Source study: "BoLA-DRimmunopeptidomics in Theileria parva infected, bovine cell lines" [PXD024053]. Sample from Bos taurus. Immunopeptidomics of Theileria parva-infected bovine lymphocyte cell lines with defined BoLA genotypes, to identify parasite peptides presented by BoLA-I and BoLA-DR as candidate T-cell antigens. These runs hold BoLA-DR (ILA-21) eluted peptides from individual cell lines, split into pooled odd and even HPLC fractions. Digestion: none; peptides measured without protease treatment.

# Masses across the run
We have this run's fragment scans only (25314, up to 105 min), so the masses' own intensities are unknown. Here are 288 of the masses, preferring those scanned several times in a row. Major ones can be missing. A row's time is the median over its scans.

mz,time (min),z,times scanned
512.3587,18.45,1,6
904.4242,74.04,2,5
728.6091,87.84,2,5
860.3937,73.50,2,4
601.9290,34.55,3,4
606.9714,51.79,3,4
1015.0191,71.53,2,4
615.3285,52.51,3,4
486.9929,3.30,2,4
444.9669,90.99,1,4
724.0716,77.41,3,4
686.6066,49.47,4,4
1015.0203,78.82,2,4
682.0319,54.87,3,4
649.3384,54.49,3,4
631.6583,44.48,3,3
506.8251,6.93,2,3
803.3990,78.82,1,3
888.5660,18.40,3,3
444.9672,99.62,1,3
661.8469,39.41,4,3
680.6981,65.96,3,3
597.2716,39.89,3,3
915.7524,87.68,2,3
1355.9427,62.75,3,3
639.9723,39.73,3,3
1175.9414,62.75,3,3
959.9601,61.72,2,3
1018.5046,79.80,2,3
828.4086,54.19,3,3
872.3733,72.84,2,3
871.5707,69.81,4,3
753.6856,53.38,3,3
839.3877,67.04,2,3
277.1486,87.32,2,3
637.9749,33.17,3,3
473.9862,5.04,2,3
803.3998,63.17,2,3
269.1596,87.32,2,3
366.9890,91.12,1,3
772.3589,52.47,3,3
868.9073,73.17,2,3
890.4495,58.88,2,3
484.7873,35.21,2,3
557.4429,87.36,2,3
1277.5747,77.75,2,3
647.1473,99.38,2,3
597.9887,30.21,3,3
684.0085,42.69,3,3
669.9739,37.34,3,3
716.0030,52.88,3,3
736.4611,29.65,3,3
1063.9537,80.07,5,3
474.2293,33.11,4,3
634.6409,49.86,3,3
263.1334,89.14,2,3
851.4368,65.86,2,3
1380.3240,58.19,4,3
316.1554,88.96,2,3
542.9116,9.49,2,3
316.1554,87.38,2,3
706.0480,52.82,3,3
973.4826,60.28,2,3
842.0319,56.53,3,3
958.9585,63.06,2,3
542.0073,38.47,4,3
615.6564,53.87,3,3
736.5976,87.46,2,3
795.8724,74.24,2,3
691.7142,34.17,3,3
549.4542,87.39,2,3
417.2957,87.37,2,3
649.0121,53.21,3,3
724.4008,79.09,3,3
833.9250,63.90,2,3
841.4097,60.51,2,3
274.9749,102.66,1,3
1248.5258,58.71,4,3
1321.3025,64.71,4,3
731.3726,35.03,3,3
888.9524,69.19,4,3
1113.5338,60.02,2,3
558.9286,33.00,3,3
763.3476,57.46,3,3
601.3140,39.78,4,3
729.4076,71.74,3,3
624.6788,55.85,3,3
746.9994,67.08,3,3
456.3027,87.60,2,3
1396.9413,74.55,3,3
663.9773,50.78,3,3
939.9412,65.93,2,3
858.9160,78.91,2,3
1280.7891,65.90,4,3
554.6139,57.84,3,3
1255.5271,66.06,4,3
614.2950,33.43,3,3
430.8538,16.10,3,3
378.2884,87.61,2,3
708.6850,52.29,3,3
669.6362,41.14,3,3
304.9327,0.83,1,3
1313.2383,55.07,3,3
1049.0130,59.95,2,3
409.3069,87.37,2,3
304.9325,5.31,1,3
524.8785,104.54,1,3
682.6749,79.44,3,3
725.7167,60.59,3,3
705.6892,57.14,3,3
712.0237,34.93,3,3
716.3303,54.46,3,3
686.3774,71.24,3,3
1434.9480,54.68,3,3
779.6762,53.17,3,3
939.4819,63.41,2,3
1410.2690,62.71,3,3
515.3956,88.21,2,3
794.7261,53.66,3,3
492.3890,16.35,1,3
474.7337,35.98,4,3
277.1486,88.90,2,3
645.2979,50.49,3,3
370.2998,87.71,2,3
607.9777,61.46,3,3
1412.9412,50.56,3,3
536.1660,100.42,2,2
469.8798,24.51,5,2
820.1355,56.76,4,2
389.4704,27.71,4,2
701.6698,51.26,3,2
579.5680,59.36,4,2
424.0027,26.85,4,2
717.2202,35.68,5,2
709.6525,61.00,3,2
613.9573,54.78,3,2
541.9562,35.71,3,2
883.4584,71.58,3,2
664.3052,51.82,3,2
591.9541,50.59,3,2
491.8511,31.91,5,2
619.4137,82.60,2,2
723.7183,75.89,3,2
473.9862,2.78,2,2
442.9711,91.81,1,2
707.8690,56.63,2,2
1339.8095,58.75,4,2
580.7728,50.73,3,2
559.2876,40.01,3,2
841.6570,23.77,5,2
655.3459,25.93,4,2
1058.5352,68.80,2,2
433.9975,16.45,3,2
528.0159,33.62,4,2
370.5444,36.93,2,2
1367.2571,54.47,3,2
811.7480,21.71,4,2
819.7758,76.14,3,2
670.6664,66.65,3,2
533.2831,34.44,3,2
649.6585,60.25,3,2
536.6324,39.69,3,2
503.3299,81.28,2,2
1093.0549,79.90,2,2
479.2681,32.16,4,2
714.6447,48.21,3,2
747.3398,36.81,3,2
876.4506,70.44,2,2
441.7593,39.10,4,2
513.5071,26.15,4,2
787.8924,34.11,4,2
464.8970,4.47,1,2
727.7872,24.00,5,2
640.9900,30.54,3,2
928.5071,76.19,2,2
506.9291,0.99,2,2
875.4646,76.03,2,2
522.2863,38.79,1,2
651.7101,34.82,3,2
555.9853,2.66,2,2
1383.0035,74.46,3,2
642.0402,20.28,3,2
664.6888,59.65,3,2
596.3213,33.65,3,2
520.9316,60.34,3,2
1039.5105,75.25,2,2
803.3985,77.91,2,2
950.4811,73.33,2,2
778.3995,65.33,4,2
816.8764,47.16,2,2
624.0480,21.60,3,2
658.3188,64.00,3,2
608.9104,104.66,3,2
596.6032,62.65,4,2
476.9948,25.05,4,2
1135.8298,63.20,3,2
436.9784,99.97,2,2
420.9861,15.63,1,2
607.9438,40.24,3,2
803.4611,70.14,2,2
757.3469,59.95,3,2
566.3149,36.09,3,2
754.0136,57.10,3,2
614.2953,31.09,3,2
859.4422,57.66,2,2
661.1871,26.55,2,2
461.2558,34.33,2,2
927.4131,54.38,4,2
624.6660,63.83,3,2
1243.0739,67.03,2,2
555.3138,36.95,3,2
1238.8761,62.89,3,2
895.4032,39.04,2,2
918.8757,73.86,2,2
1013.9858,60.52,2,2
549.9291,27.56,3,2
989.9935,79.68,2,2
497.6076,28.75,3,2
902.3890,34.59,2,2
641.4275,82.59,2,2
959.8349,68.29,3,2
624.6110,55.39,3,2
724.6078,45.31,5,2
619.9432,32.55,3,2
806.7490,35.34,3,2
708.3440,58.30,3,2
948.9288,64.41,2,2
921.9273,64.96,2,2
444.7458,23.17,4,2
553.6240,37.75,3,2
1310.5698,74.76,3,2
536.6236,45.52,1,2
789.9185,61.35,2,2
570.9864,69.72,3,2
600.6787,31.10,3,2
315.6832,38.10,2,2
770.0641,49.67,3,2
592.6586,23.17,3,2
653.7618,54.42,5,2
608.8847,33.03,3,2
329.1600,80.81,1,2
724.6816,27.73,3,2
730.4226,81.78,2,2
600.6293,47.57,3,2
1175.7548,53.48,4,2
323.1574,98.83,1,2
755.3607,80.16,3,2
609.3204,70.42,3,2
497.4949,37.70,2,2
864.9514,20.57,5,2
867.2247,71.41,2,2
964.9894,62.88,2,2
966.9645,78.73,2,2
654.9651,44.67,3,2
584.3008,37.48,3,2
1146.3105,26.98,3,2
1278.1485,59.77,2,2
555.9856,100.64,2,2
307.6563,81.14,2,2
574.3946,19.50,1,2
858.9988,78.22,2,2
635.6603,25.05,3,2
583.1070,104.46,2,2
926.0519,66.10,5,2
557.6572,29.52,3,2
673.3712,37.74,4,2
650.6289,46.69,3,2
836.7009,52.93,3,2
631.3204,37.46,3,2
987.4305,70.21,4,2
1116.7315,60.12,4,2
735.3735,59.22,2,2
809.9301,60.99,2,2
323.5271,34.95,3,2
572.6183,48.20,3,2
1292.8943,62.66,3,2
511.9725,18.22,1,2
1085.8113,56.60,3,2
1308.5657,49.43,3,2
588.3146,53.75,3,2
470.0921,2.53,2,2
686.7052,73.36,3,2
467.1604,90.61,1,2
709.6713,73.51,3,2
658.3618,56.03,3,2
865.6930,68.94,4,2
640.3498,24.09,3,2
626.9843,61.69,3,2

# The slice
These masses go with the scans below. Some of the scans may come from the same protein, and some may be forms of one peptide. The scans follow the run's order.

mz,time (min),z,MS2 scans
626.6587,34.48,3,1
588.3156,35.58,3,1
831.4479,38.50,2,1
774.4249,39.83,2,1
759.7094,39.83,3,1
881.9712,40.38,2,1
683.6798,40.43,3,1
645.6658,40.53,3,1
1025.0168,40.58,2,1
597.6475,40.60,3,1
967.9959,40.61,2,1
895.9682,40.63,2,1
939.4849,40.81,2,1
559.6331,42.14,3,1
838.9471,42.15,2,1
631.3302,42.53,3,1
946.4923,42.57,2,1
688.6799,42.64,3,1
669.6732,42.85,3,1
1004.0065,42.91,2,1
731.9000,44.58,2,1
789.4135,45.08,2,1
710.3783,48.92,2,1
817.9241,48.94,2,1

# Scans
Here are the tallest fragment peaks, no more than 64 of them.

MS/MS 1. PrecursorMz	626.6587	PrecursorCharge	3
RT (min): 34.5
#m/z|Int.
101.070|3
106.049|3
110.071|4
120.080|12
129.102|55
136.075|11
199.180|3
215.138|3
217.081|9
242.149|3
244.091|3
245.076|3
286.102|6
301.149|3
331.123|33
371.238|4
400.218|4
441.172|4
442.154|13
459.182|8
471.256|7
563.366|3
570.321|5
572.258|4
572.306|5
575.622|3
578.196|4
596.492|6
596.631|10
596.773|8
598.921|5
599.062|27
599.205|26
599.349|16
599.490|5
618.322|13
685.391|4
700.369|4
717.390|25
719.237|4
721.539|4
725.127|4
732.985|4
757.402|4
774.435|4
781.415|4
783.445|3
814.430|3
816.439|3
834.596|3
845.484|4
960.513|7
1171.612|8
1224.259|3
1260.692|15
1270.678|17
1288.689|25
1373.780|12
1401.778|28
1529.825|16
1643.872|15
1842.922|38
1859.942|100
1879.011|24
Shortlist:
* KGDVAFVKDQTVIQNTD, 99%
From: Serotransferrin (TF, Q29443)
Peak identities:
101.070: immonium Q
120.080: immonium F
217.081: y2-H2O
301.149: b3
331.123: y3-H2O
400.218: b4
459.182: y4-H2O
471.256: b5
618.322: b6
700.369: b7-NH3
717.390: b7
845.484: b8
960.513: b9
1171.612: b11-H2O
1260.692: a12
1270.678: b12-H2O
1288.689: b12
1373.780: a13
1401.778: b13
1529.825: b14
1643.872: b15

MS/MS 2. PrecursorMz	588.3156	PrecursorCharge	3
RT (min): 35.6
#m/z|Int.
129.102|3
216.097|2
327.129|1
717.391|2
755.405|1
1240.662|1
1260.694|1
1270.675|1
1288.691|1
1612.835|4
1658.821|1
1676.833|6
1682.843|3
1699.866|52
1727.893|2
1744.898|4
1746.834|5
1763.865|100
Shortlist:
* KGDVAFVKDQTVIQNT, 60%
From: Serotransferrin (TF, Q29443), if the peptide is right
Peak identities:
216.097: y2-H2O
717.391: b7
1260.694: a12
1270.675: b12-H2O
1288.691: b12

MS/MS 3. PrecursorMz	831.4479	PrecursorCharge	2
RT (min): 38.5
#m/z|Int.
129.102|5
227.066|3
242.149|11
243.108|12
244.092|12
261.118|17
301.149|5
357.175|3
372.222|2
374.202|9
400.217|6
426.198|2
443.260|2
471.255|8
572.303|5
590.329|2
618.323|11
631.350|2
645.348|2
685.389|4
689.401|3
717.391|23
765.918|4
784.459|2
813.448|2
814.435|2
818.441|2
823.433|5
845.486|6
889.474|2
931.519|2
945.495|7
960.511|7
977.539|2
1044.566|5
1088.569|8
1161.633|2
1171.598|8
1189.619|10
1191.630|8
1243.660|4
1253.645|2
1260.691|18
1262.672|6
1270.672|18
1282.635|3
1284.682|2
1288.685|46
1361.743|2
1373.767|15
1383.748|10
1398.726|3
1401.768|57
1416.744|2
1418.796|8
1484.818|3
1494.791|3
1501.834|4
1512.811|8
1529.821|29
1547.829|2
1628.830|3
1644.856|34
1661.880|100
Relative to scan 1, the neutral mass is about 216.07 Da lighter. Recurring here: scan 1's b5, b6, b7, b8, b9, b12, b13 and b14.
Shortlist:
* KGDVAFVKDQTVIQN, 99%
From: Serotransferrin (TF, Q29443)
Peak identities:
242.149: int. IQ
243.108: y2-H2O
244.092: y2-NH3
261.118: y2
301.149: b3
357.175: y3-NH3
372.222: a4
374.202: y3
400.217: b4
443.260: a5
471.255: b5
590.329: a6
618.323: b6
717.391: b7
845.486: b8
945.495: y8
960.511: b9
1044.566: y9
1088.569: b10
1171.598: b11-H2O
1189.619: b11
1191.630: y10
1260.691: a12
1262.672: y11
1270.672: b12-H2O
1288.685: b12
1361.743: y12
1373.767: a13
1383.748: b13-H2O
1401.768: b13
1501.834: a14
1512.811: b14-NH3
1529.821: b14
1661.880: p

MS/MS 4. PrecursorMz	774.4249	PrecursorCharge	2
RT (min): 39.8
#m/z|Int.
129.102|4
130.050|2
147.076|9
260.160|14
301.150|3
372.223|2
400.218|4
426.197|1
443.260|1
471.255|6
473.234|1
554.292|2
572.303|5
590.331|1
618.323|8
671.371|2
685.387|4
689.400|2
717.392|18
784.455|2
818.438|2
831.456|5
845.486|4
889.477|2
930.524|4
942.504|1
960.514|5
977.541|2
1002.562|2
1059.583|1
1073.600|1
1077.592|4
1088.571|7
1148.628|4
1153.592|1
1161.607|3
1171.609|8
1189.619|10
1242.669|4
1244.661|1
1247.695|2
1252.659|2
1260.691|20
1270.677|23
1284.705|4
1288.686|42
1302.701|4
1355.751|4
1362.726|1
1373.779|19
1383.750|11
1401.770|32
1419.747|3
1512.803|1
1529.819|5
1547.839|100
Compared with scan 3, this peptide measures about 114.05 Da lighter. The peaks in common include scan 3's b6, b7, b8, b9, b10, b11, b12 and b13. Moved by the same mass: that scan's y2 to 147.076 (y1 here), y3 to 260.160 (y2 here), y8 to 831.456 (y7 here), y9 to 930.524 (y8 here), y10 to 1077.592 (y9 here).
Shortlist:
* KGDVAFVKDQTVIQ, 99%
From: Serotransferrin (TF, Q29443)
Peak identities:
130.050: y1-NH3
147.076: y1
260.160: y2
301.150: b3
372.223: a4
400.218: b4
443.260: a5
471.255: b5
473.234: int. KDQT
590.331: a6
618.323: b6
689.400: a7
717.392: b7
831.456: y7
845.486: b8
930.524: y8
942.504: b9-H2O
960.514: b9
1059.583: y9-H2O
1077.592: y9
1088.571: b10
1148.628: y10
1171.609: b11-H2O
1189.619: b11
1247.695: y11
1260.691: a12
1270.677: b12-H2O
1288.686: b12
1362.726: y12
1373.779: a13
1383.750: b13-H2O
1401.770: b13
1419.747: y13
1547.839: p

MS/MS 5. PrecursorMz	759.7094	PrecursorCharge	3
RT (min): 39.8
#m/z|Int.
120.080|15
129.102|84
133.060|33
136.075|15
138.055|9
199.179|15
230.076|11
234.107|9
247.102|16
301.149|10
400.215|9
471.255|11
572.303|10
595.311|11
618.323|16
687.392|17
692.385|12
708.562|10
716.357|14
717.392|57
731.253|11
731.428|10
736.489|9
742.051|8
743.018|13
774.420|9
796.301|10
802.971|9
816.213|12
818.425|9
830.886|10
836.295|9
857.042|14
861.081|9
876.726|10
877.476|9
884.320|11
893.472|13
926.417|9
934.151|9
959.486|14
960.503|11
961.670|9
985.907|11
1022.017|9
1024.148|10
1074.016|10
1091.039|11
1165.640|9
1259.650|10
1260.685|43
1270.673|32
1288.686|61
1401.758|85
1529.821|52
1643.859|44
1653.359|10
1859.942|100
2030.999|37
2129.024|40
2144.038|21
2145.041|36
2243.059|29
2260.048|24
Compared with scan 1, the neutral mass is about 399.15 Da heavier. Shared peaks include scan 1's b5, b6, b7, b9, b12, b13, b14 and b15.
Shortlist:
* KGDVAFVKDQTVIQNTDGNNN, 99%
From: Serotransferrin (TF, Q29443)
Peak identities:
120.080: immonium F
133.060: y1
230.076: y2-NH3
247.102: y2
301.149: b3
400.215: b4
471.255: b5
595.311: b11++
618.323: b6
692.385: b13-H2O++
717.392: b7
731.253: y7-NH3
960.503: b9
1260.685: a12
1270.673: b12-H2O
1288.686: b12
1401.758: b13
1529.821: b14
1643.859: b15
1859.942: b17
2030.999: b19
2145.041: b20

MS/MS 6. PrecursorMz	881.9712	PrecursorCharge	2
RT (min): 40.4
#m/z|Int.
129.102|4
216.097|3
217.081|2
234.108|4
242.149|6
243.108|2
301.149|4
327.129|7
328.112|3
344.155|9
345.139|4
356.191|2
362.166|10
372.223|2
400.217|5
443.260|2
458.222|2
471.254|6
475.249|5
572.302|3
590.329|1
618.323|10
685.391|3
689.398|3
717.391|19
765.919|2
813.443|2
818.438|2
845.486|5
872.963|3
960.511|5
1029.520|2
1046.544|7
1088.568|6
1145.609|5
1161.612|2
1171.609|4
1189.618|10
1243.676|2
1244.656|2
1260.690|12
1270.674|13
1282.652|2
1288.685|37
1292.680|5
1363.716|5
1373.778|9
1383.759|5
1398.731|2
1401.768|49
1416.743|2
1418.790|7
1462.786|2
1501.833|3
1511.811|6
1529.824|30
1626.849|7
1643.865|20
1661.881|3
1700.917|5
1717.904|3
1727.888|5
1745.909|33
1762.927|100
Relative to scan 3, the neutral mass is about 101.05 Da heavier. The peaks in common include scan 3's b7, b8, b9, b10, b11, b12, b13 and b14. Shifted by that mass: scan 3's y2 to 362.166 (y3 here), y3 to 475.249 (y4 here), y8 to 1046.544 (y9 here), y9 to 1145.609 (y10 here), y10 to 1292.680 (y11 here).
Shortlist:
* KGDVAFVKDQTVIQNT, 99%
From: Serotransferrin (TF, Q29443)
Peak identities:
216.097: y2-H2O
217.081: y2-NH3
234.108: y2
242.149: int. IQ
243.108: int. QN
301.149: b3
344.155: y3-H2O
345.139: y3-NH3
356.191: int. IQN
362.166: y3
372.223: a4
400.217: b4
443.260: a5
458.222: y4-NH3
471.254: b5
475.249: y4
590.329: a6
618.323: b6
689.398: a7
717.391: b7
845.486: b8
872.963: p-H2O++
960.511: b9
1029.520: y9-NH3
1046.544: y9
1088.568: b10
1145.609: y10
1171.609: b11-H2O
1189.618: b11
1260.690: a12
1270.674: b12-H2O
1288.685: b12
1292.680: y11
1363.716: y12
1373.778: a13
1383.759: b13-H2O
1401.768: b13
1462.786: y13
1501.833: a14
1511.811: b14-H2O
1529.824: b14
1626.849: b15-NH3
1643.865: b15
1762.927: p

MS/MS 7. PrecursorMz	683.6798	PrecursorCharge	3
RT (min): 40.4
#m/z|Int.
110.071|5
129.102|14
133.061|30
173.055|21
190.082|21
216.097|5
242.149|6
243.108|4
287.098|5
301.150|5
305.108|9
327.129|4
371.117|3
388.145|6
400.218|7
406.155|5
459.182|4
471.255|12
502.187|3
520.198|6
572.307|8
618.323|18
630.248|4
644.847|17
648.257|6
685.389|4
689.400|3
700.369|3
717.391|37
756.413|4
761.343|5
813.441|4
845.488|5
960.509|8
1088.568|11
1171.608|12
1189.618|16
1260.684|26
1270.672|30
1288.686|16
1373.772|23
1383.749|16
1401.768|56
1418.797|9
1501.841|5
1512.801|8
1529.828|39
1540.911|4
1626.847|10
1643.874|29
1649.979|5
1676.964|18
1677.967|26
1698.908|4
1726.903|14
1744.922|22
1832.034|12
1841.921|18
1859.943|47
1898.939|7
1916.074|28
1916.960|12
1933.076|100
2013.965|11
Against scan 1, the neutral mass is about 171.06 Da heavier. Shared peaks include scan 1's b6, b7, b8, b9, b12, b13, b14 and b15.
Shortlist:
* KGDVAFVKDQTVIQNTDGN, 99%
From: Serotransferrin (TF, Q29443)
Peak identities:
133.061: y1
173.055: y2-NH3
190.082: y2
216.097: int. NT
242.149: int. IQ
243.108: int. QN
287.098: y3-H2O
301.150: b3
305.108: y3
388.145: y4-H2O
400.218: b4
406.155: y4
459.182: int. QNTD
471.255: b5
502.187: y5-H2O
520.198: y5
618.323: b6
630.248: y6-H2O
644.847: b12++
648.257: y6
689.400: a7
700.369: b7-NH3
717.391: b7
756.413: b14-H2O++
761.343: y7
813.441: b15-H2O++
845.488: b8
960.509: b9
1088.568: b10
1171.608: b11-H2O
1189.618: b11
1260.684: a12
1270.672: b12-H2O
1288.686: b12
1373.772: a13
1383.749: b13-H2O
1401.768: b13
1501.841: a14
1512.801: b14-NH3
1529.828: b14
1626.847: b15-NH3
1643.874: b15
1726.903: b16-H2O
1744.922: b16
1841.921: b17-H2O
1859.943: b17
1898.939: b18-H2O
1916.960: b18

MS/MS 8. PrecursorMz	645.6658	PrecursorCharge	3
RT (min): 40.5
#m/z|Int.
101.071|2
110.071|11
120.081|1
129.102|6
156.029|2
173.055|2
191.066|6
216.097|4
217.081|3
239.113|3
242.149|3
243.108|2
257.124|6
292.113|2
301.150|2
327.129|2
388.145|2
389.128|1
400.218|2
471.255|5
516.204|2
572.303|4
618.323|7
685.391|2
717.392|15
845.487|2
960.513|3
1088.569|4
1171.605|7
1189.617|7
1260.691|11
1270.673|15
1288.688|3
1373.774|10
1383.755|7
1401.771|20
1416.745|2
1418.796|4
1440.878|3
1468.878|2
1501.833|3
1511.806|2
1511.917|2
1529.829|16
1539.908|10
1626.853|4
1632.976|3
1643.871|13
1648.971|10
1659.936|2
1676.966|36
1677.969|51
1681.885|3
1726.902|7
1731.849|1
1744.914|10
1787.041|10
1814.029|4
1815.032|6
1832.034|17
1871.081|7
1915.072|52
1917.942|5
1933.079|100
Relative to scan 1, this peptide measures about 57.02 Da heavier. The peaks in common include that scan's b6, b7, b8, b9, b12, b13, b14 and b15.
Shortlist:
* KGDVAFVKDQTVIQNTDG, 99%
From: Serotransferrin (TF, Q29443)
Peak identities:
101.071: immonium Q
120.081: immonium F
173.055: y2-H2O
191.066: y2
292.113: y3
301.150: b3
388.145: y4-H2O
389.128: y4-NH3
400.218: b4
471.255: b5
516.204: y5-H2O
618.323: b6
717.392: b7
845.487: b8
960.513: b9
1088.569: b10
1171.605: b11-H2O
1189.617: b11
1260.691: a12
1270.673: b12-H2O
1288.688: b12
1373.774: a13
1383.755: b13-H2O
1401.771: b13
1501.833: a14
1511.806: b14-H2O
1529.829: b14
1626.853: b15-NH3
1643.871: b15
1726.902: b16-H2O
1731.849: y16-H2O
1744.914: b16

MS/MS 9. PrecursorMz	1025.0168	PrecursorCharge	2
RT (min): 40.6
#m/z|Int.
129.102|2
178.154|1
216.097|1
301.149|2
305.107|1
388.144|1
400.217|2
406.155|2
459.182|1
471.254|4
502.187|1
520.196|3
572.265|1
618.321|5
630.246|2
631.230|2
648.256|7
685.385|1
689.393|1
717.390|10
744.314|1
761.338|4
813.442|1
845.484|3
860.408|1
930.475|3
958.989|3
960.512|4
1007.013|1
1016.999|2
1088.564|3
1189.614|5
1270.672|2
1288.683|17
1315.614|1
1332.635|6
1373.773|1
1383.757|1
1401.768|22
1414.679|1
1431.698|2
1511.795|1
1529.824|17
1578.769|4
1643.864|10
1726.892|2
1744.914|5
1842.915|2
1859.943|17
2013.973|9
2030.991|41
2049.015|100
Same neutral mass as scan 7, in a different charge state and at about the same time. The peaks in common include scan 7's b15, b16, b17, y3, y4, y5, y6 and y7.
Shortlist:
* KGDVAFVKDQTVIQNTDGN, 99%
From: Serotransferrin (TF, Q29443)
Peak identities:
216.097: int. NT
301.149: b3
305.107: y3
388.144: y4-H2O
400.217: b4
406.155: y4
459.182: int. QNTD
471.254: b5
502.187: y5-H2O
520.196: y5
618.321: b6
630.246: y6-H2O
631.230: y6-NH3
648.256: y6
689.393: a7
717.390: b7
744.314: y7-NH3
761.338: y7
845.484: b8
860.408: y8
930.475: b17++
958.989: b18++
960.512: b9
1088.564: b10
1189.614: b11
1270.672: b12-H2O
1288.683: b12
1315.614: y12-NH3
1332.635: y12
1373.773: a13
1383.757: b13-H2O
1401.768: b13
1414.679: y13-NH3
1431.698: y13
1529.824: b14
1578.769: y14
1643.864: b15
1726.892: b16-H2O
1744.914: b16
1842.915: b17-NH3
1859.943: b17
2049.015: p

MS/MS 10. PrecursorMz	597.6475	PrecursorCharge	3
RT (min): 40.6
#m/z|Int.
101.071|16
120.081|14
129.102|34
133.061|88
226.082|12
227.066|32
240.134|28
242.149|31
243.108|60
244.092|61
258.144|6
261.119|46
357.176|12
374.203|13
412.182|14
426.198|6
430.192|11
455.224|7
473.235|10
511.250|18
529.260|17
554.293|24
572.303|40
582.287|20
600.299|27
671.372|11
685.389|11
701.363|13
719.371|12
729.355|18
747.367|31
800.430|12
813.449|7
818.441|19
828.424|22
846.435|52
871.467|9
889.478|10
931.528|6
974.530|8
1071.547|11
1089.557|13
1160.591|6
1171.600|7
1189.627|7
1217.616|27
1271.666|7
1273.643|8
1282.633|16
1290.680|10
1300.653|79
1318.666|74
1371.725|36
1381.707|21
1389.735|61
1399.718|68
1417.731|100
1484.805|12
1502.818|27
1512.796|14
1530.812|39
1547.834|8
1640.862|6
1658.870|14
Compared with scan 3, the neutral mass is about 129.04 Da heavier. Shared peaks include scan 3's y2 and y3. Moved by the same mass: scan 3's b3 to 430.192 (b4 here), b4 to 529.260 (b5 here), b5 to 600.299 (b6 here), b6 to 747.367 (b7 here), b7 to 846.435 (b8 here).
Shortlist:
* EKGDVAFVKDQTVIQN, 99%
From: Serotransferrin (TF, Q29443)
Peak identities:
101.071: immonium Q
120.081: immonium F
133.061: y1
240.134: b2-H2O
242.149: int. IQ
243.108: y2-H2O
244.092: y2-NH3
258.144: b2
261.119: y2
357.176: y3-NH3
374.203: y3
412.182: b4-H2O
430.192: b4
473.235: int. KDQT
511.250: b5-H2O
529.260: b5
572.303: a6
582.287: b6-H2O
600.299: b6
719.371: a7
729.355: b7-H2O
747.367: b7
818.441: a8
828.424: b8-H2O
846.435: b8
974.530: b9
1071.547: b10-H2O
1089.557: b10
1189.627: a11
1217.616: b11
1300.653: b12-H2O
1318.666: b12
1389.735: a13
1399.718: b13-H2O
1417.731: b13
1502.818: a14
1512.796: b14-H2O
1530.812: b14
1640.862: b15-H2O
1658.870: b15

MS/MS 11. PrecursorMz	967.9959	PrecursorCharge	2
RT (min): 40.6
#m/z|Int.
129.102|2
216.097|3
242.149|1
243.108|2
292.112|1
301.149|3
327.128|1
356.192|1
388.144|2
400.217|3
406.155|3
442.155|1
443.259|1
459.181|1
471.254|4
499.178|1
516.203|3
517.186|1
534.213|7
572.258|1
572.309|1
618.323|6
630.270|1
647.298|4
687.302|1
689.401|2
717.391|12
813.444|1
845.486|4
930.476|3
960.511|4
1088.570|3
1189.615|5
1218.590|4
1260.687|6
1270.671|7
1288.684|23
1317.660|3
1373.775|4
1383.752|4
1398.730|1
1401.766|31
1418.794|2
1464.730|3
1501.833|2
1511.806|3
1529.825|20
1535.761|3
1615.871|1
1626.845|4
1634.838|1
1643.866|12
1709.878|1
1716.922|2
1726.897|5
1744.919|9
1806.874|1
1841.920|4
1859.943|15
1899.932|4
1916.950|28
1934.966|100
The same neutral mass as scan 8, in a different charge state and at about the same time. Recurring here: that scan's b10, b11, b12, b13, b14, b15, b16 and y3.
Shortlist:
* KGDVAFVKDQTVIQNTDG, 99%
From: Serotransferrin (TF, Q29443)
Peak identities:
216.097: int. NT
242.149: int. IQ
243.108: int. QN
292.112: y3
301.149: b3
356.192: int. IQN
388.144: y4-H2O
400.217: b4
406.155: y4
443.259: a5
459.181: int. QNTD
471.254: b5
516.203: y5-H2O
517.186: y5-NH3
534.213: y5
618.323: b6
630.270: y6-NH3
647.298: y6
717.391: b7
845.486: b8
930.476: b17++
960.511: b9
1088.570: b10
1189.615: b11
1218.590: y11
1260.687: a12
1270.671: b12-H2O
1288.684: b12
1317.660: y12
1373.775: a13
1383.752: b13-H2O
1401.766: b13
1464.730: y13
1501.833: a14
1511.806: b14-H2O
1529.825: b14
1535.761: y14
1615.871: a15
1626.845: b15-NH3
1634.838: y15
1643.866: b15
1716.922: a16
1726.897: b16-H2O
1744.919: b16
1806.874: y17
1841.920: b17-H2O
1859.943: b17
1934.966: p

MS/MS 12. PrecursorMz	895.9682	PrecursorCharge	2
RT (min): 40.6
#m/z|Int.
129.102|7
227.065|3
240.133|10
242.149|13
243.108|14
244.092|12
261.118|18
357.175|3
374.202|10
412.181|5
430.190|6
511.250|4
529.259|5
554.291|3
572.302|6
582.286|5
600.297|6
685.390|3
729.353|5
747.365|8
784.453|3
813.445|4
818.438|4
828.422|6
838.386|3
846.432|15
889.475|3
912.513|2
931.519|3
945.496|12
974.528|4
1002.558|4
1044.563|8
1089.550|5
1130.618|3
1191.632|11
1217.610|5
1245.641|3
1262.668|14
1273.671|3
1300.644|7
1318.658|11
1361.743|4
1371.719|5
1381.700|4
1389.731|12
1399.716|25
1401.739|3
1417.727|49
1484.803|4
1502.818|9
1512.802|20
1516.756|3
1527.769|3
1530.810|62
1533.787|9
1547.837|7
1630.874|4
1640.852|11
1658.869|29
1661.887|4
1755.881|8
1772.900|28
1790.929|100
Same neutral mass as scan 10, at another charge and at about the same time. Recurring here: that scan's b10, b11, b12, b13, b14, b15, y2 and y3.
Shortlist:
* EKGDVAFVKDQTVIQN, 99%
From: Serotransferrin (TF, Q29443)
Peak identities:
240.133: b2-H2O
242.149: int. IQ
243.108: y2-H2O
244.092: y2-NH3
261.118: y2
357.175: y3-NH3
374.202: y3
412.181: b4-H2O
430.190: b4
511.250: b5-H2O
529.259: b5
572.302: a6
582.286: b6-H2O
600.297: b6
729.353: b7-H2O
747.365: b7
818.438: a8
828.422: b8-H2O
846.432: b8
945.496: y8
974.528: b9
1044.563: y9
1089.550: b10
1191.632: y10
1217.610: b11
1245.641: y11-NH3
1262.668: y11
1300.644: b12-H2O
1318.658: b12
1361.743: y12
1389.731: a13
1399.716: b13-H2O
1417.727: b13
1502.818: a14
1512.802: b14-H2O
1516.756: y14-NH3
1530.810: b14
1533.787: y14
1630.874: a15
1640.852: b15-H2O
1658.869: b15
1661.887: y15
1790.929: p

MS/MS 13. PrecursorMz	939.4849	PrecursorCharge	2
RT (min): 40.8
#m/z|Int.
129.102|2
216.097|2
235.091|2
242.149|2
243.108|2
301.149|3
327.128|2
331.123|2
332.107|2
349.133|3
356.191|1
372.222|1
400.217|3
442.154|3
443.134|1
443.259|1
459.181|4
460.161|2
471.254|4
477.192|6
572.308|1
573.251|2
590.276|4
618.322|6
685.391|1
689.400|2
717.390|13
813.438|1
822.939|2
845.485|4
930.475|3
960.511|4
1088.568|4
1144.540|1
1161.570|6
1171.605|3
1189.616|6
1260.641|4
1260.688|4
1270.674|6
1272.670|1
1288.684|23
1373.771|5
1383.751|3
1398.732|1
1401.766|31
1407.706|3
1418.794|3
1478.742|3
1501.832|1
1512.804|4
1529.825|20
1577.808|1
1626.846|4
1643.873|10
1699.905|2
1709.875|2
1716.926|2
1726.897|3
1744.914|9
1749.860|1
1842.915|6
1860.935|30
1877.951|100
Same neutral mass as scan 1, in a different charge state, but 6 min later. The peaks in common include that scan's b6, b7, b8, b9, b12, b13, b14 and b15.
Shortlist:
* KGDVAFVKDQTVIQNTD, 99%
From: Serotransferrin (TF, Q29443)
Peak identities:
216.097: int. NT
235.091: y2
242.149: int. IQ
243.108: int. QN
301.149: b3
331.123: y3-H2O
332.107: y3-NH3
349.133: y3
356.191: int. IQN
372.222: a4
400.217: b4
443.259: a5
459.181: y4-H2O
460.161: y4-NH3
471.254: b5
477.192: y4
573.251: y5-NH3
590.276: y5
618.322: b6
717.390: b7
813.438: b15-H2O++
845.485: b8
930.475: p-H2O++
960.511: b9
1088.568: b10
1144.540: y10-NH3
1161.570: y10
1171.605: b11-H2O
1189.616: b11
1260.641: y11
1260.688: a12
1270.674: b12-H2O
1288.684: b12
1373.771: a13
1383.751: b13-H2O
1401.766: b13
1407.706: y12
1478.742: y13
1501.832: a14
1512.804: b14-NH3
1529.825: b14
1577.808: y14
1626.846: b15-NH3
1643.873: b15
1716.926: a16
1726.897: b16-H2O
1744.914: b16
1749.860: y16
1877.951: p

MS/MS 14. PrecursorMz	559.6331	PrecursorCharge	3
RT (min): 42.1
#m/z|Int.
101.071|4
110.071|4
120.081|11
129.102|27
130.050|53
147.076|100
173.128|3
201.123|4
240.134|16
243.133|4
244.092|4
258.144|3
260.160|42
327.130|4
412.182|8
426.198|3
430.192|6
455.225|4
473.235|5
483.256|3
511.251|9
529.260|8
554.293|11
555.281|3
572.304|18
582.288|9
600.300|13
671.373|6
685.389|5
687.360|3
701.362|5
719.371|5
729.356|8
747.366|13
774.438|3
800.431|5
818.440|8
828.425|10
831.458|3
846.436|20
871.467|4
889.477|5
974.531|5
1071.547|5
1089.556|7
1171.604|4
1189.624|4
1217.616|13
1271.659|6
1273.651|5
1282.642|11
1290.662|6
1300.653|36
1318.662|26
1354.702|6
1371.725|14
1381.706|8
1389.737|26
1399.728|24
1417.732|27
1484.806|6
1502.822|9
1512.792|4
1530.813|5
Against scan 10, this peptide measures about 114.04 Da lighter. Shared peaks include that scan's b7, b8, b9, b10, b11, b12, b13 and b14. Shifted by that mass: scan 10's y2 to 147.076 (y1 here), y3 to 260.160 (y2 here).
Shortlist:
* EKGDVAFVKDQTVIQ, 99%
From: Serotransferrin (TF, Q29443)
Peak identities:
101.071: immonium Q
120.081: immonium F
130.050: y1-NH3
147.076: y1
173.128: int. TV-CO
201.123: int. TV
240.134: b2-H2O
243.133: y2-NH3
244.092: int. DQ
258.144: b2
260.160: y2
412.182: b4-H2O
430.192: b4
473.235: int. KDQT
511.251: b5-H2O
529.260: b5
572.304: a6
582.288: b6-H2O
600.300: b6
719.371: a7
729.356: b7-H2O
747.366: b7
818.440: a8
828.425: b8-H2O
831.458: y7
846.436: b8
974.531: b9
1071.547: b10-H2O
1089.556: b10
1189.624: a11
1217.616: b11
1290.662: a12
1300.653: b12-H2O
1318.662: b12
1389.737: a13
1399.728: b13-H2O
1417.732: b13
1502.822: a14
1512.792: b14-H2O
1530.813: b14

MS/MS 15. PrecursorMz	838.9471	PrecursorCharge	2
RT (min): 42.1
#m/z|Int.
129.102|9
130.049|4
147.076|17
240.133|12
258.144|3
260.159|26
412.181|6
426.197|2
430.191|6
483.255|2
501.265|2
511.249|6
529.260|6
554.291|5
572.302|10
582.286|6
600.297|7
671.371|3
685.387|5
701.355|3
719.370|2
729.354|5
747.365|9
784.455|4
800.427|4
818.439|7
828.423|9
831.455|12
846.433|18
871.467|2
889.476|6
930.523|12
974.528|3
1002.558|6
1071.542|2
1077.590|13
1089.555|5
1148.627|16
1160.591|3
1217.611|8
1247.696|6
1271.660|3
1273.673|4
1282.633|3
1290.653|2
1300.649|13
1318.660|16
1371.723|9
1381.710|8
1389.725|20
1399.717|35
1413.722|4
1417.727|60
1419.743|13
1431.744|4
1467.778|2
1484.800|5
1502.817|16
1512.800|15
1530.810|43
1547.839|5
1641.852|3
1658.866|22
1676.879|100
Same neutral mass as scan 14, in a different charge state and at about the same time. Recurring here: that scan's b10, b11, b12, b13, b14, y1, y2 and y7.
Shortlist:
* EKGDVAFVKDQTVIQ, 99%
From: Serotransferrin (TF, Q29443)
Peak identities:
130.049: y1-NH3
147.076: y1
240.133: b2-H2O
258.144: b2
260.159: y2
412.181: b4-H2O
430.191: b4
501.265: a5
511.249: b5-H2O
529.260: b5
572.302: a6
582.286: b6-H2O
600.297: b6
719.370: a7
729.354: b7-H2O
747.365: b7
818.439: a8
828.423: b8-H2O
831.455: y7
846.433: b8
930.523: y8
974.528: b9
1071.542: b10-H2O
1077.590: y9
1089.555: b10
1148.627: y10
1217.611: b11
1247.696: y11
1300.649: b12-H2O
1318.660: b12
1389.725: a13
1399.717: b13-H2O
1417.727: b13
1419.743: y13
1502.817: a14
1512.800: b14-H2O
1530.810: b14
1547.839: y14
1676.879: p

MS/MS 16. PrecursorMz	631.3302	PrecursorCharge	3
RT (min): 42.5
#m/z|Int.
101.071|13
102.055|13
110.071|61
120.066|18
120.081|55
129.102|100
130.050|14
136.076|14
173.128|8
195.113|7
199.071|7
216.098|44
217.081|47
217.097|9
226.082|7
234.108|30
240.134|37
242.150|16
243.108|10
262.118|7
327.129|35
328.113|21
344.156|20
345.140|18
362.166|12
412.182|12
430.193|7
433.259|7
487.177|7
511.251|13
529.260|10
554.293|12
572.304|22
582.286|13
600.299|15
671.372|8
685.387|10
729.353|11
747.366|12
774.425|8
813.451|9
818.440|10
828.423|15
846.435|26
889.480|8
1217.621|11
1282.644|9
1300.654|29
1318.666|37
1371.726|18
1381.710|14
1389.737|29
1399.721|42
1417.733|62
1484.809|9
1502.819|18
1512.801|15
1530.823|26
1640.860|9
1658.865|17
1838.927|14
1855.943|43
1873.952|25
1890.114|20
Compared with scan 12, this peptide measures about 101.05 Da heavier. Recurring here: that scan's b6, b7, b8, b11, b12, b13, b14 and b15. Shifted by that mass: that scan's y2 to 362.166 (y3 here).
Shortlist:
* EKGDVAFVKDQTVIQNT, 99%
From: Serotransferrin (TF, Q29443)
Peak identities:
101.071: immonium Q
102.055: a1
120.066: y1
120.081: immonium F
216.098: y2-H2O
217.081: y2-NH3
234.108: y2
240.134: b2-H2O
242.150: int. IQ
243.108: int. QN
344.156: y3-H2O
345.140: y3-NH3
362.166: y3
412.182: b4-H2O
430.193: b4
511.251: b5-H2O
529.260: b5
572.304: a6
582.286: b6-H2O
600.299: b6
729.353: b7-H2O
747.366: b7
818.440: a8
828.423: b8-H2O
846.435: b8
1217.621: b11
1300.654: b12-H2O
1318.666: b12
1389.737: a13
1399.721: b13-H2O
1417.733: b13
1502.819: a14
1512.801: b14-H2O
1530.823: b14
1640.860: b15-H2O
1658.865: b15

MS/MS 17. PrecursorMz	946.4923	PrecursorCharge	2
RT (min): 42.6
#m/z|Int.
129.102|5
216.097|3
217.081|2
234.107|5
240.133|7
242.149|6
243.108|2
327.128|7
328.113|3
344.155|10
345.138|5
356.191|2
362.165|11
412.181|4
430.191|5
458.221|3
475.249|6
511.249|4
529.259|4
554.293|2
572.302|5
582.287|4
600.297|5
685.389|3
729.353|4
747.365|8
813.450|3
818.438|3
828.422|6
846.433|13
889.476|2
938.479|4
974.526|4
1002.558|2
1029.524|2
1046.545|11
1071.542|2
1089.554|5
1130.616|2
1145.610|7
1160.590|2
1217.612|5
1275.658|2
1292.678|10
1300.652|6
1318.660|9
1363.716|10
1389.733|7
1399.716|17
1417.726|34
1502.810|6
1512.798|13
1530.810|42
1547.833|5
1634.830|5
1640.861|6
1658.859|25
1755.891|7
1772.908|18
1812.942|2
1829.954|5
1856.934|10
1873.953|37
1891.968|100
Same neutral mass as scan 16, in a different charge state and at about the same time. Shared peaks include that scan's b8, b11, b12, b13, b14, b15, y2 and y3.
Shortlist:
* EKGDVAFVKDQTVIQNT, 99%
From: Serotransferrin (TF, Q29443)
Peak identities:
216.097: y2-H2O
217.081: y2-NH3
234.107: y2
240.133: b2-H2O
242.149: int. IQ
243.108: int. QN
344.155: y3-H2O
345.138: y3-NH3
356.191: int. IQN
362.165: y3
412.181: b4-H2O
430.191: b4
458.221: y4-NH3
475.249: y4
511.249: b5-H2O
529.259: b5
572.302: a6
582.287: b6-H2O
600.297: b6
729.353: b7-H2O
747.365: b7
818.438: a8
828.422: b8-H2O
846.433: b8
974.526: b9
1029.524: y9-NH3
1046.545: y9
1071.542: b10-H2O
1089.554: b10
1145.610: y10
1217.612: b11
1275.658: y11-NH3
1292.678: y11
1300.652: b12-H2O
1318.660: b12
1363.716: y12
1389.733: a13
1399.716: b13-H2O
1417.726: b13
1502.810: a14
1512.798: b14-H2O
1530.810: b14
1634.830: y15
1640.861: b15-H2O
1658.859: b15
1755.891: b16-NH3
1772.908: b16
1891.968: p

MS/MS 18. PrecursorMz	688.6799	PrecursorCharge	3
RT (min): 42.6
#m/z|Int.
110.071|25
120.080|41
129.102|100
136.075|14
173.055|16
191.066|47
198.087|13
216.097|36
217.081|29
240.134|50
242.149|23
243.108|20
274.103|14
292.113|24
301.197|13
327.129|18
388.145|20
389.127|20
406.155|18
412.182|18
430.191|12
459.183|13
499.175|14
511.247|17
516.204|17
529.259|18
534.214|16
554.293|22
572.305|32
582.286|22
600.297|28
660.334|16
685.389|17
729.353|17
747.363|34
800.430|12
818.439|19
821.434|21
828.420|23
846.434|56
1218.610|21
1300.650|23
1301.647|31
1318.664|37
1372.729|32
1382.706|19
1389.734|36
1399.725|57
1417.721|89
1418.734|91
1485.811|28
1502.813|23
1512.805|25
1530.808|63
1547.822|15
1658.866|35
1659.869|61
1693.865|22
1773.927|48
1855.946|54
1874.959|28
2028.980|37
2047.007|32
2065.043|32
Against scan 11, this peptide measures about 129.04 Da heavier. The peaks in common include that scan's y3, y4 and y5. Shifted by that mass: scan 11's b3 to 430.191 (b4 here), b4 to 529.259 (b5 here), b5 to 600.297 (b6 here), b6 to 747.363 (b7 here), b7 to 846.434 (b8 here).
Shortlist:
* EKGDVAFVKDQTVIQNTDG, 99%
From: Serotransferrin (TF, Q29443)
Peak identities:
120.080: immonium F
173.055: y2-H2O
191.066: y2
198.087: int. NT-H2O
216.097: int. NT
217.081: int. TD
240.134: b2-H2O
242.149: int. IQ
243.108: int. QN
274.103: y3-H2O
292.113: y3
388.145: y4-H2O
389.127: y4-NH3
406.155: y4
412.182: b4-H2O
430.191: b4
459.183: int. QNTD
511.247: b5-H2O
516.204: y5-H2O
529.259: b5
534.214: y5
572.305: a6
582.286: b6-H2O
600.297: b6
729.353: b7-H2O
747.363: b7
818.439: a8
828.420: b8-H2O
846.434: b8
1300.650: b12-H2O
1301.647: b12-H2O iso1
1318.664: b12
1389.734: a13
1399.725: b13-H2O
1417.721: b13
1418.734: b13 iso1
1502.813: a14
1512.805: b14-H2O
1530.808: b14
1658.866: b15
1659.869: b15 iso1
1855.946: b17-H2O

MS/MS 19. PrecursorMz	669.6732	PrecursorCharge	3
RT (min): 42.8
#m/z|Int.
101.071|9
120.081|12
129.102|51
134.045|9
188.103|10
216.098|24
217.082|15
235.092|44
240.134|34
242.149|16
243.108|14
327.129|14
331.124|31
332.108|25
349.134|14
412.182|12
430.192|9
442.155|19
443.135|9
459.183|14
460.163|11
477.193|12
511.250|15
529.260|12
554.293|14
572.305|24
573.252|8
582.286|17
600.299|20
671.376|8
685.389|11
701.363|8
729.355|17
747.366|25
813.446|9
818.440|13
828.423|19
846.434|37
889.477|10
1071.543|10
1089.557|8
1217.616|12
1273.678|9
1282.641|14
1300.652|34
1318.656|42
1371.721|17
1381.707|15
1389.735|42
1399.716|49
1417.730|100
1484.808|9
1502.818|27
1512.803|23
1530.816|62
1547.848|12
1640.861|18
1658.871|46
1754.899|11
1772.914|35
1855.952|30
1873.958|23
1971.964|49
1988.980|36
Compared with scan 18, the neutral mass is about 57.02 Da lighter. Shared peaks include that scan's b5, b6, b7, b8, b12, b13, b14 and b15. Shifted by that mass: that scan's y2 to 134.045 (y1 here), y3 to 235.092 (y2 here), y4 to 349.134 (y3 here), y5 to 477.193 (y4 here).
Shortlist:
* EKGDVAFVKDQTVIQNTD, 99%
From: Serotransferrin (TF, Q29443)
Peak identities:
101.071: immonium Q
120.081: immonium F
134.045: y1
188.103: int. NT-CO
216.098: int. NT
217.082: y2-H2O
235.092: y2
240.134: b2-H2O
242.149: int. IQ
243.108: int. QN
331.124: y3-H2O
332.108: y3-NH3
349.134: y3
412.182: b4-H2O
430.192: b4
459.183: y4-H2O
460.163: y4-NH3
477.193: y4
511.250: b5-H2O
529.260: b5
572.305: a6
573.252: y5-NH3
582.286: b6-H2O
600.299: b6
729.355: b7-H2O
747.366: b7
818.440: a8
828.423: b8-H2O
846.434: b8
1071.543: b10-H2O
1089.557: b10
1217.616: b11
1300.652: b12-H2O
1318.656: b12
1389.735: a13
1399.716: b13-H2O
1417.730: b13
1502.818: a14
1512.803: b14-H2O
1530.816: b14
1640.861: b15-H2O
1658.871: b15
1754.899: b16-H2O
1772.914: b16
1855.952: b17-H2O
1873.958: b17

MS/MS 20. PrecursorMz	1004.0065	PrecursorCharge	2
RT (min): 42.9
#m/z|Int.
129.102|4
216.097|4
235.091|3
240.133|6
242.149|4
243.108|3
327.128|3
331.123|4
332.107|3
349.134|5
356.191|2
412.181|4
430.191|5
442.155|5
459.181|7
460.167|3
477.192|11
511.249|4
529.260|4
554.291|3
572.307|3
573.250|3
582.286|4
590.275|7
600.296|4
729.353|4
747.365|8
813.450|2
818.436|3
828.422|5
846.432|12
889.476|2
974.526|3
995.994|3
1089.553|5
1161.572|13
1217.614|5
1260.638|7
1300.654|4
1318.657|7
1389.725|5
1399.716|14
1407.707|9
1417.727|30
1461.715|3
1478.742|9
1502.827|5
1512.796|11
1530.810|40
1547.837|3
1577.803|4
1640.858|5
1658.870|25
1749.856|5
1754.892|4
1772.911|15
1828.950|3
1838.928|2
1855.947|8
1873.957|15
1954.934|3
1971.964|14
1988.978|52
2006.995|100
Same neutral mass as scan 19, at another charge and at about the same time. Recurring here: scan 19's b13, b14, b15, b16, b17, y2, y3 and y4.
Shortlist:
* EKGDVAFVKDQTVIQNTD, 99%
From: Serotransferrin (TF, Q29443)
Peak identities:
216.097: int. NT
235.091: y2
240.133: b2-H2O
242.149: int. IQ
243.108: int. QN
331.123: y3-H2O
332.107: y3-NH3
349.134: y3
356.191: int. IQN
412.181: b4-H2O
430.191: b4
459.181: y4-H2O
460.167: y4-NH3
477.192: y4
511.249: b5-H2O
529.260: b5
573.250: y5-NH3
582.286: b6-H2O
590.275: y5
600.296: b6
729.353: b7-H2O
747.365: b7
818.436: a8
828.422: b8-H2O
846.432: b8
974.526: b9
1089.553: b10
1161.572: y10
1217.614: b11
1260.638: y11
1300.654: b12-H2O
1318.657: b12
1389.725: a13
1399.716: b13-H2O
1407.707: y12
1417.727: b13
1461.715: y13-NH3
1478.742: y13
1512.796: b14-H2O
1530.810: b14
1577.803: y14
1640.858: b15-H2O
1658.870: b15
1749.856: y16
1754.892: b16-H2O
1772.911: b16
1855.947: b17-H2O
1873.957: b17
2006.995: p

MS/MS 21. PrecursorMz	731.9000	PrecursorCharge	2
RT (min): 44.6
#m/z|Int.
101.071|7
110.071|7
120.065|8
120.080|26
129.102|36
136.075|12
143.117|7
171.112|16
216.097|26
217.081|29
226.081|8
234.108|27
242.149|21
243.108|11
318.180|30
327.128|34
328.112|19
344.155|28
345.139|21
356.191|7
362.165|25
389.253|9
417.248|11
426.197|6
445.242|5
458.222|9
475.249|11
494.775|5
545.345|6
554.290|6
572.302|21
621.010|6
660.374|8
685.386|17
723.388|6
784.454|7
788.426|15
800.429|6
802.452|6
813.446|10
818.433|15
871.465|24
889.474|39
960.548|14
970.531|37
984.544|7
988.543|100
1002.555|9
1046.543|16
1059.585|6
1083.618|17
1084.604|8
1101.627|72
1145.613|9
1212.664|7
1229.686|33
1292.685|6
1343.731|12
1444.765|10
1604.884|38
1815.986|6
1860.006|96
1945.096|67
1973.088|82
Relative to scan 6, this peptide measures about 300.14 Da lighter. Recurring here: that scan's y2, y3, y4, y9, y10 and y11. Shifted by that mass: scan 6's b5 to 171.112 (b2 here), b6 to 318.180 (b3 here), b7 to 417.248 (b4 here), b8 to 545.345 (b5 here), b9 to 660.374 (b6 here).
Shortlist:
* VAFVKDQTVIQNT, 99%
From: Serotransferrin (TF, Q29443)
Peak identities:
101.071: immonium Q
120.065: y1
120.080: immonium F
143.117: a2
171.112: b2
216.097: y2-H2O
217.081: y2-NH3
234.108: y2
242.149: int. IQ
243.108: int. QN
318.180: b3
344.155: y3-H2O
345.139: y3-NH3
356.191: int. IQN
362.165: y3
389.253: a4
417.248: b4
445.242: b8++
458.222: y4-NH3
475.249: y4
494.775: b9++
545.345: b5
660.374: b6
723.388: p-NH3++
788.426: b7
871.465: b8-H2O
889.474: b8
960.548: a9
970.531: b9-H2O
988.543: b9
1046.543: y9
1083.618: b10-H2O
1084.604: b10-NH3
1101.627: b10
1145.613: y10
1212.664: b11-NH3
1229.686: b11
1292.685: y11
1343.731: b12

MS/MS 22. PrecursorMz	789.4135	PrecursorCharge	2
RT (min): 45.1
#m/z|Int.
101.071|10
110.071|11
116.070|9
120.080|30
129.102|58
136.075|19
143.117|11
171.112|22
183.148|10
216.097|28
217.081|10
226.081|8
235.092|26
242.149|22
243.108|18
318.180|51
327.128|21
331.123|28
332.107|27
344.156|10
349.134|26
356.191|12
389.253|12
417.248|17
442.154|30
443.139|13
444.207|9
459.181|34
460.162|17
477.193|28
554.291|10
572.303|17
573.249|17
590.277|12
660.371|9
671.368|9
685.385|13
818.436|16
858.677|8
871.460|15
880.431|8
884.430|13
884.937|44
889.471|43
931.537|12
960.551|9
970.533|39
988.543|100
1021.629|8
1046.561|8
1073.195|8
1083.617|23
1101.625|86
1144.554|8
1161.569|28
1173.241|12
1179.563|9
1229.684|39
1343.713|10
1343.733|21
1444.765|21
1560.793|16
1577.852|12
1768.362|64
Relative to scan 21, the neutral mass is about 115.03 Da heavier. Recurring here: that scan's b3, b4, b6, b8, b9, b10, b11 and b12. Shifted by that mass: scan 21's y1 to 235.092 (y2 here), y2 to 349.134 (y3 here), y3 to 477.193 (y4 here), y4 to 590.277 (y5 here), y9 to 1161.569 (y10 here).
Shortlist:
* VAFVKDQTVIQNTD, 99%
From: Serotransferrin (TF, Q29443)
Peak identities:
101.071: immonium Q
120.080: immonium F
143.117: a2
171.112: b2
216.097: int. NT
217.081: y2-H2O
235.092: y2
242.149: int. IQ
243.108: int. QN
318.180: b3
331.123: y3-H2O
332.107: y3-NH3
344.156: int. QNT
349.134: y3
356.191: int. IQN
389.253: a4
417.248: b4
444.207: int. DQTV
459.181: y4-H2O
460.162: y4-NH3
477.193: y4
573.249: y5-NH3
590.277: y5
660.371: b6
871.460: b8-H2O
889.471: b8
960.551: a9
970.533: b9-H2O
988.543: b9
1083.617: b10-H2O
1101.625: b10
1144.554: y10-NH3
1161.569: y10
1229.684: b11
1343.733: b12
1444.765: b13

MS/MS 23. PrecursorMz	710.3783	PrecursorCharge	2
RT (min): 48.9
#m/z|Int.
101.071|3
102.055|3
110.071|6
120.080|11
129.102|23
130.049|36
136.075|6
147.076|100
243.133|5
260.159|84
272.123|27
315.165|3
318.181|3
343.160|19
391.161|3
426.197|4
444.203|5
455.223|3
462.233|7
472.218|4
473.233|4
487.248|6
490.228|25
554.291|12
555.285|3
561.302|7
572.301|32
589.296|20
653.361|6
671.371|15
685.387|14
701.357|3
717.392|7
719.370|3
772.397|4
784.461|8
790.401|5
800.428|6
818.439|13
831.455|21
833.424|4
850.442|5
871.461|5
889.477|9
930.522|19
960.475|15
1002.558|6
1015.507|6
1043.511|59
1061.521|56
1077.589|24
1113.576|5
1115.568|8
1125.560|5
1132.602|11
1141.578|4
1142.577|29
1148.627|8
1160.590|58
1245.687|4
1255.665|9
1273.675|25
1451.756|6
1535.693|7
Against scan 4, the neutral mass is about 128.09 Da lighter. The peaks in common include that scan's y1, y2, y7, y8, y9 and y10. Moved by the same mass: that scan's b4 to 272.123 (b3 here), b5 to 343.160 (b4 here), b6 to 490.228 (b5 here), b7 to 589.296 (b6 here), b8 to 717.392 (b7 here).
Shortlist:
* GDVAFVKDQTVIQ, 99%
From: Serotransferrin (TF, Q29443)
Peak identities:
101.071: immonium Q
120.080: immonium F
130.049: y1-NH3
147.076: y1
243.133: y2-NH3
260.159: y2
272.123: b3
315.165: a4
318.181: int. VAF
343.160: b4
462.233: a5
472.218: b5-H2O
473.233: int. KDQT
490.228: b5
561.302: a6
589.296: b6
717.392: b7
831.455: y7
930.522: y8
960.475: b9
1043.511: b10-H2O
1061.521: b10
1077.589: y9
1132.602: a11
1142.577: b11-H2O
1148.627: y10
1160.590: b11
1245.687: a12
1255.665: b12-H2O
1273.675: b12

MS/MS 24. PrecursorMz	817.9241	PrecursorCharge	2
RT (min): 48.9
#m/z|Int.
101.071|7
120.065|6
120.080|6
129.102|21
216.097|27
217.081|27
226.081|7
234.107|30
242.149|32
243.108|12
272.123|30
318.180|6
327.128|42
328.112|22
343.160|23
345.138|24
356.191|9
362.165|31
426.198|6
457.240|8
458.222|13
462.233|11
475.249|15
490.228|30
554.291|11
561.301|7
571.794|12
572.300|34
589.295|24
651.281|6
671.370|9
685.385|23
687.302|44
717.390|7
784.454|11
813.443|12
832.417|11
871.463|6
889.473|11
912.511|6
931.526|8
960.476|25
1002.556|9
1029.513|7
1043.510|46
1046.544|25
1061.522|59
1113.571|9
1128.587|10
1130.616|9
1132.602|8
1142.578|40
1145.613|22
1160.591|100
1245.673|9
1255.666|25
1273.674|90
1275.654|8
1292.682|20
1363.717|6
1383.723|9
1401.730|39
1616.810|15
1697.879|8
Against scan 6, the neutral mass is about 128.09 Da lighter. Recurring here: that scan's y2, y3, y4, y9, y10, y11 and y12. Moved by the same mass: that scan's b4 to 272.123 (b3 here), b5 to 343.160 (b4 here), b6 to 490.228 (b5 here), b7 to 589.295 (b6 here), b8 to 717.390 (b7 here).
Shortlist:
* GDVAFVKDQTVIQNT, 99%
From: Serotransferrin (TF, Q29443)
Peak identities:
101.071: immonium Q
120.065: y1
120.080: immonium F
216.097: y2-H2O
217.081: y2-NH3
234.107: y2
242.149: int. IQ
243.108: int. QN
272.123: b3
318.180: int. VAF
343.160: b4
345.138: y3-NH3
356.191: int. IQN
362.165: y3
457.240: y4-H2O
458.222: y4-NH3
462.233: a5
475.249: y4
490.228: b5
561.301: a6
571.794: b11-H2O++
589.295: b6
717.390: b7
832.417: b8
960.476: b9
1029.513: y9-NH3
1043.510: b10-H2O
1046.544: y9
1061.522: b10
1128.587: y10-NH3
1132.602: a11
1142.578: b11-H2O
1145.613: y10
1160.591: b11
1245.673: a12
1255.666: b12-H2O
1273.674: b12
1275.654: y11-NH3
1292.682: y11
1363.717: y12
1383.723: b13-H2O
1401.730: b13

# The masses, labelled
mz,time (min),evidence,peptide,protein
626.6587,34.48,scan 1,KGDVAFVKDQTVIQNTD,TF
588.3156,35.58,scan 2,KGDVAFVKDQTVIQNT (uncertain),"TF, if the peptide is right"
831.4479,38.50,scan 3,KGDVAFVKDQTVIQN,TF
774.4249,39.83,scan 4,KGDVAFVKDQTVIQ,TF
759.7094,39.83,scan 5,KGDVAFVKDQTVIQNTDGNNN,TF
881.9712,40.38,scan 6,KGDVAFVKDQTVIQNT,TF
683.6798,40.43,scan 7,KGDVAFVKDQTVIQNTDGN,TF
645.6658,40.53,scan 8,KGDVAFVKDQTVIQNTDG,TF
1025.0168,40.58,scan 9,KGDVAFVKDQTVIQNTDGN,TF
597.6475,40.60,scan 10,EKGDVAFVKDQTVIQN,TF
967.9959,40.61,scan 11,KGDVAFVKDQTVIQNTDG,TF
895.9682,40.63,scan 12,EKGDVAFVKDQTVIQN,TF
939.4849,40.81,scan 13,KGDVAFVKDQTVIQNTD,TF
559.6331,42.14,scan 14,EKGDVAFVKDQTVIQ,TF
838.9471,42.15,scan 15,EKGDVAFVKDQTVIQ,TF
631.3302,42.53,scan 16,EKGDVAFVKDQTVIQNT,TF
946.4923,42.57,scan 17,EKGDVAFVKDQTVIQNT,TF
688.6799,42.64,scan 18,EKGDVAFVKDQTVIQNTDG,TF
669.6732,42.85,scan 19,EKGDVAFVKDQTVIQNTD,TF
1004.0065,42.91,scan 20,EKGDVAFVKDQTVIQNTD,TF
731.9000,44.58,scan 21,VAFVKDQTVIQNT,TF
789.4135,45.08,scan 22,VAFVKDQTVIQNTD,TF
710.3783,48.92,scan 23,GDVAFVKDQTVIQ,TF
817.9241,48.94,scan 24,GDVAFVKDQTVIQNT,TF

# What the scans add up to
- Scans 1, 3, 4, 5, 6, 7, 8, 9, 10, 11, 12, 13, 14, 15, 16, 17, 18, 19, 20, 21, 22, 23 and 24: 16 peptides of Serotransferrin (TF, Q29443). These scans cover residues 552-573 of its 704 residues. Scan 2 may belong here too.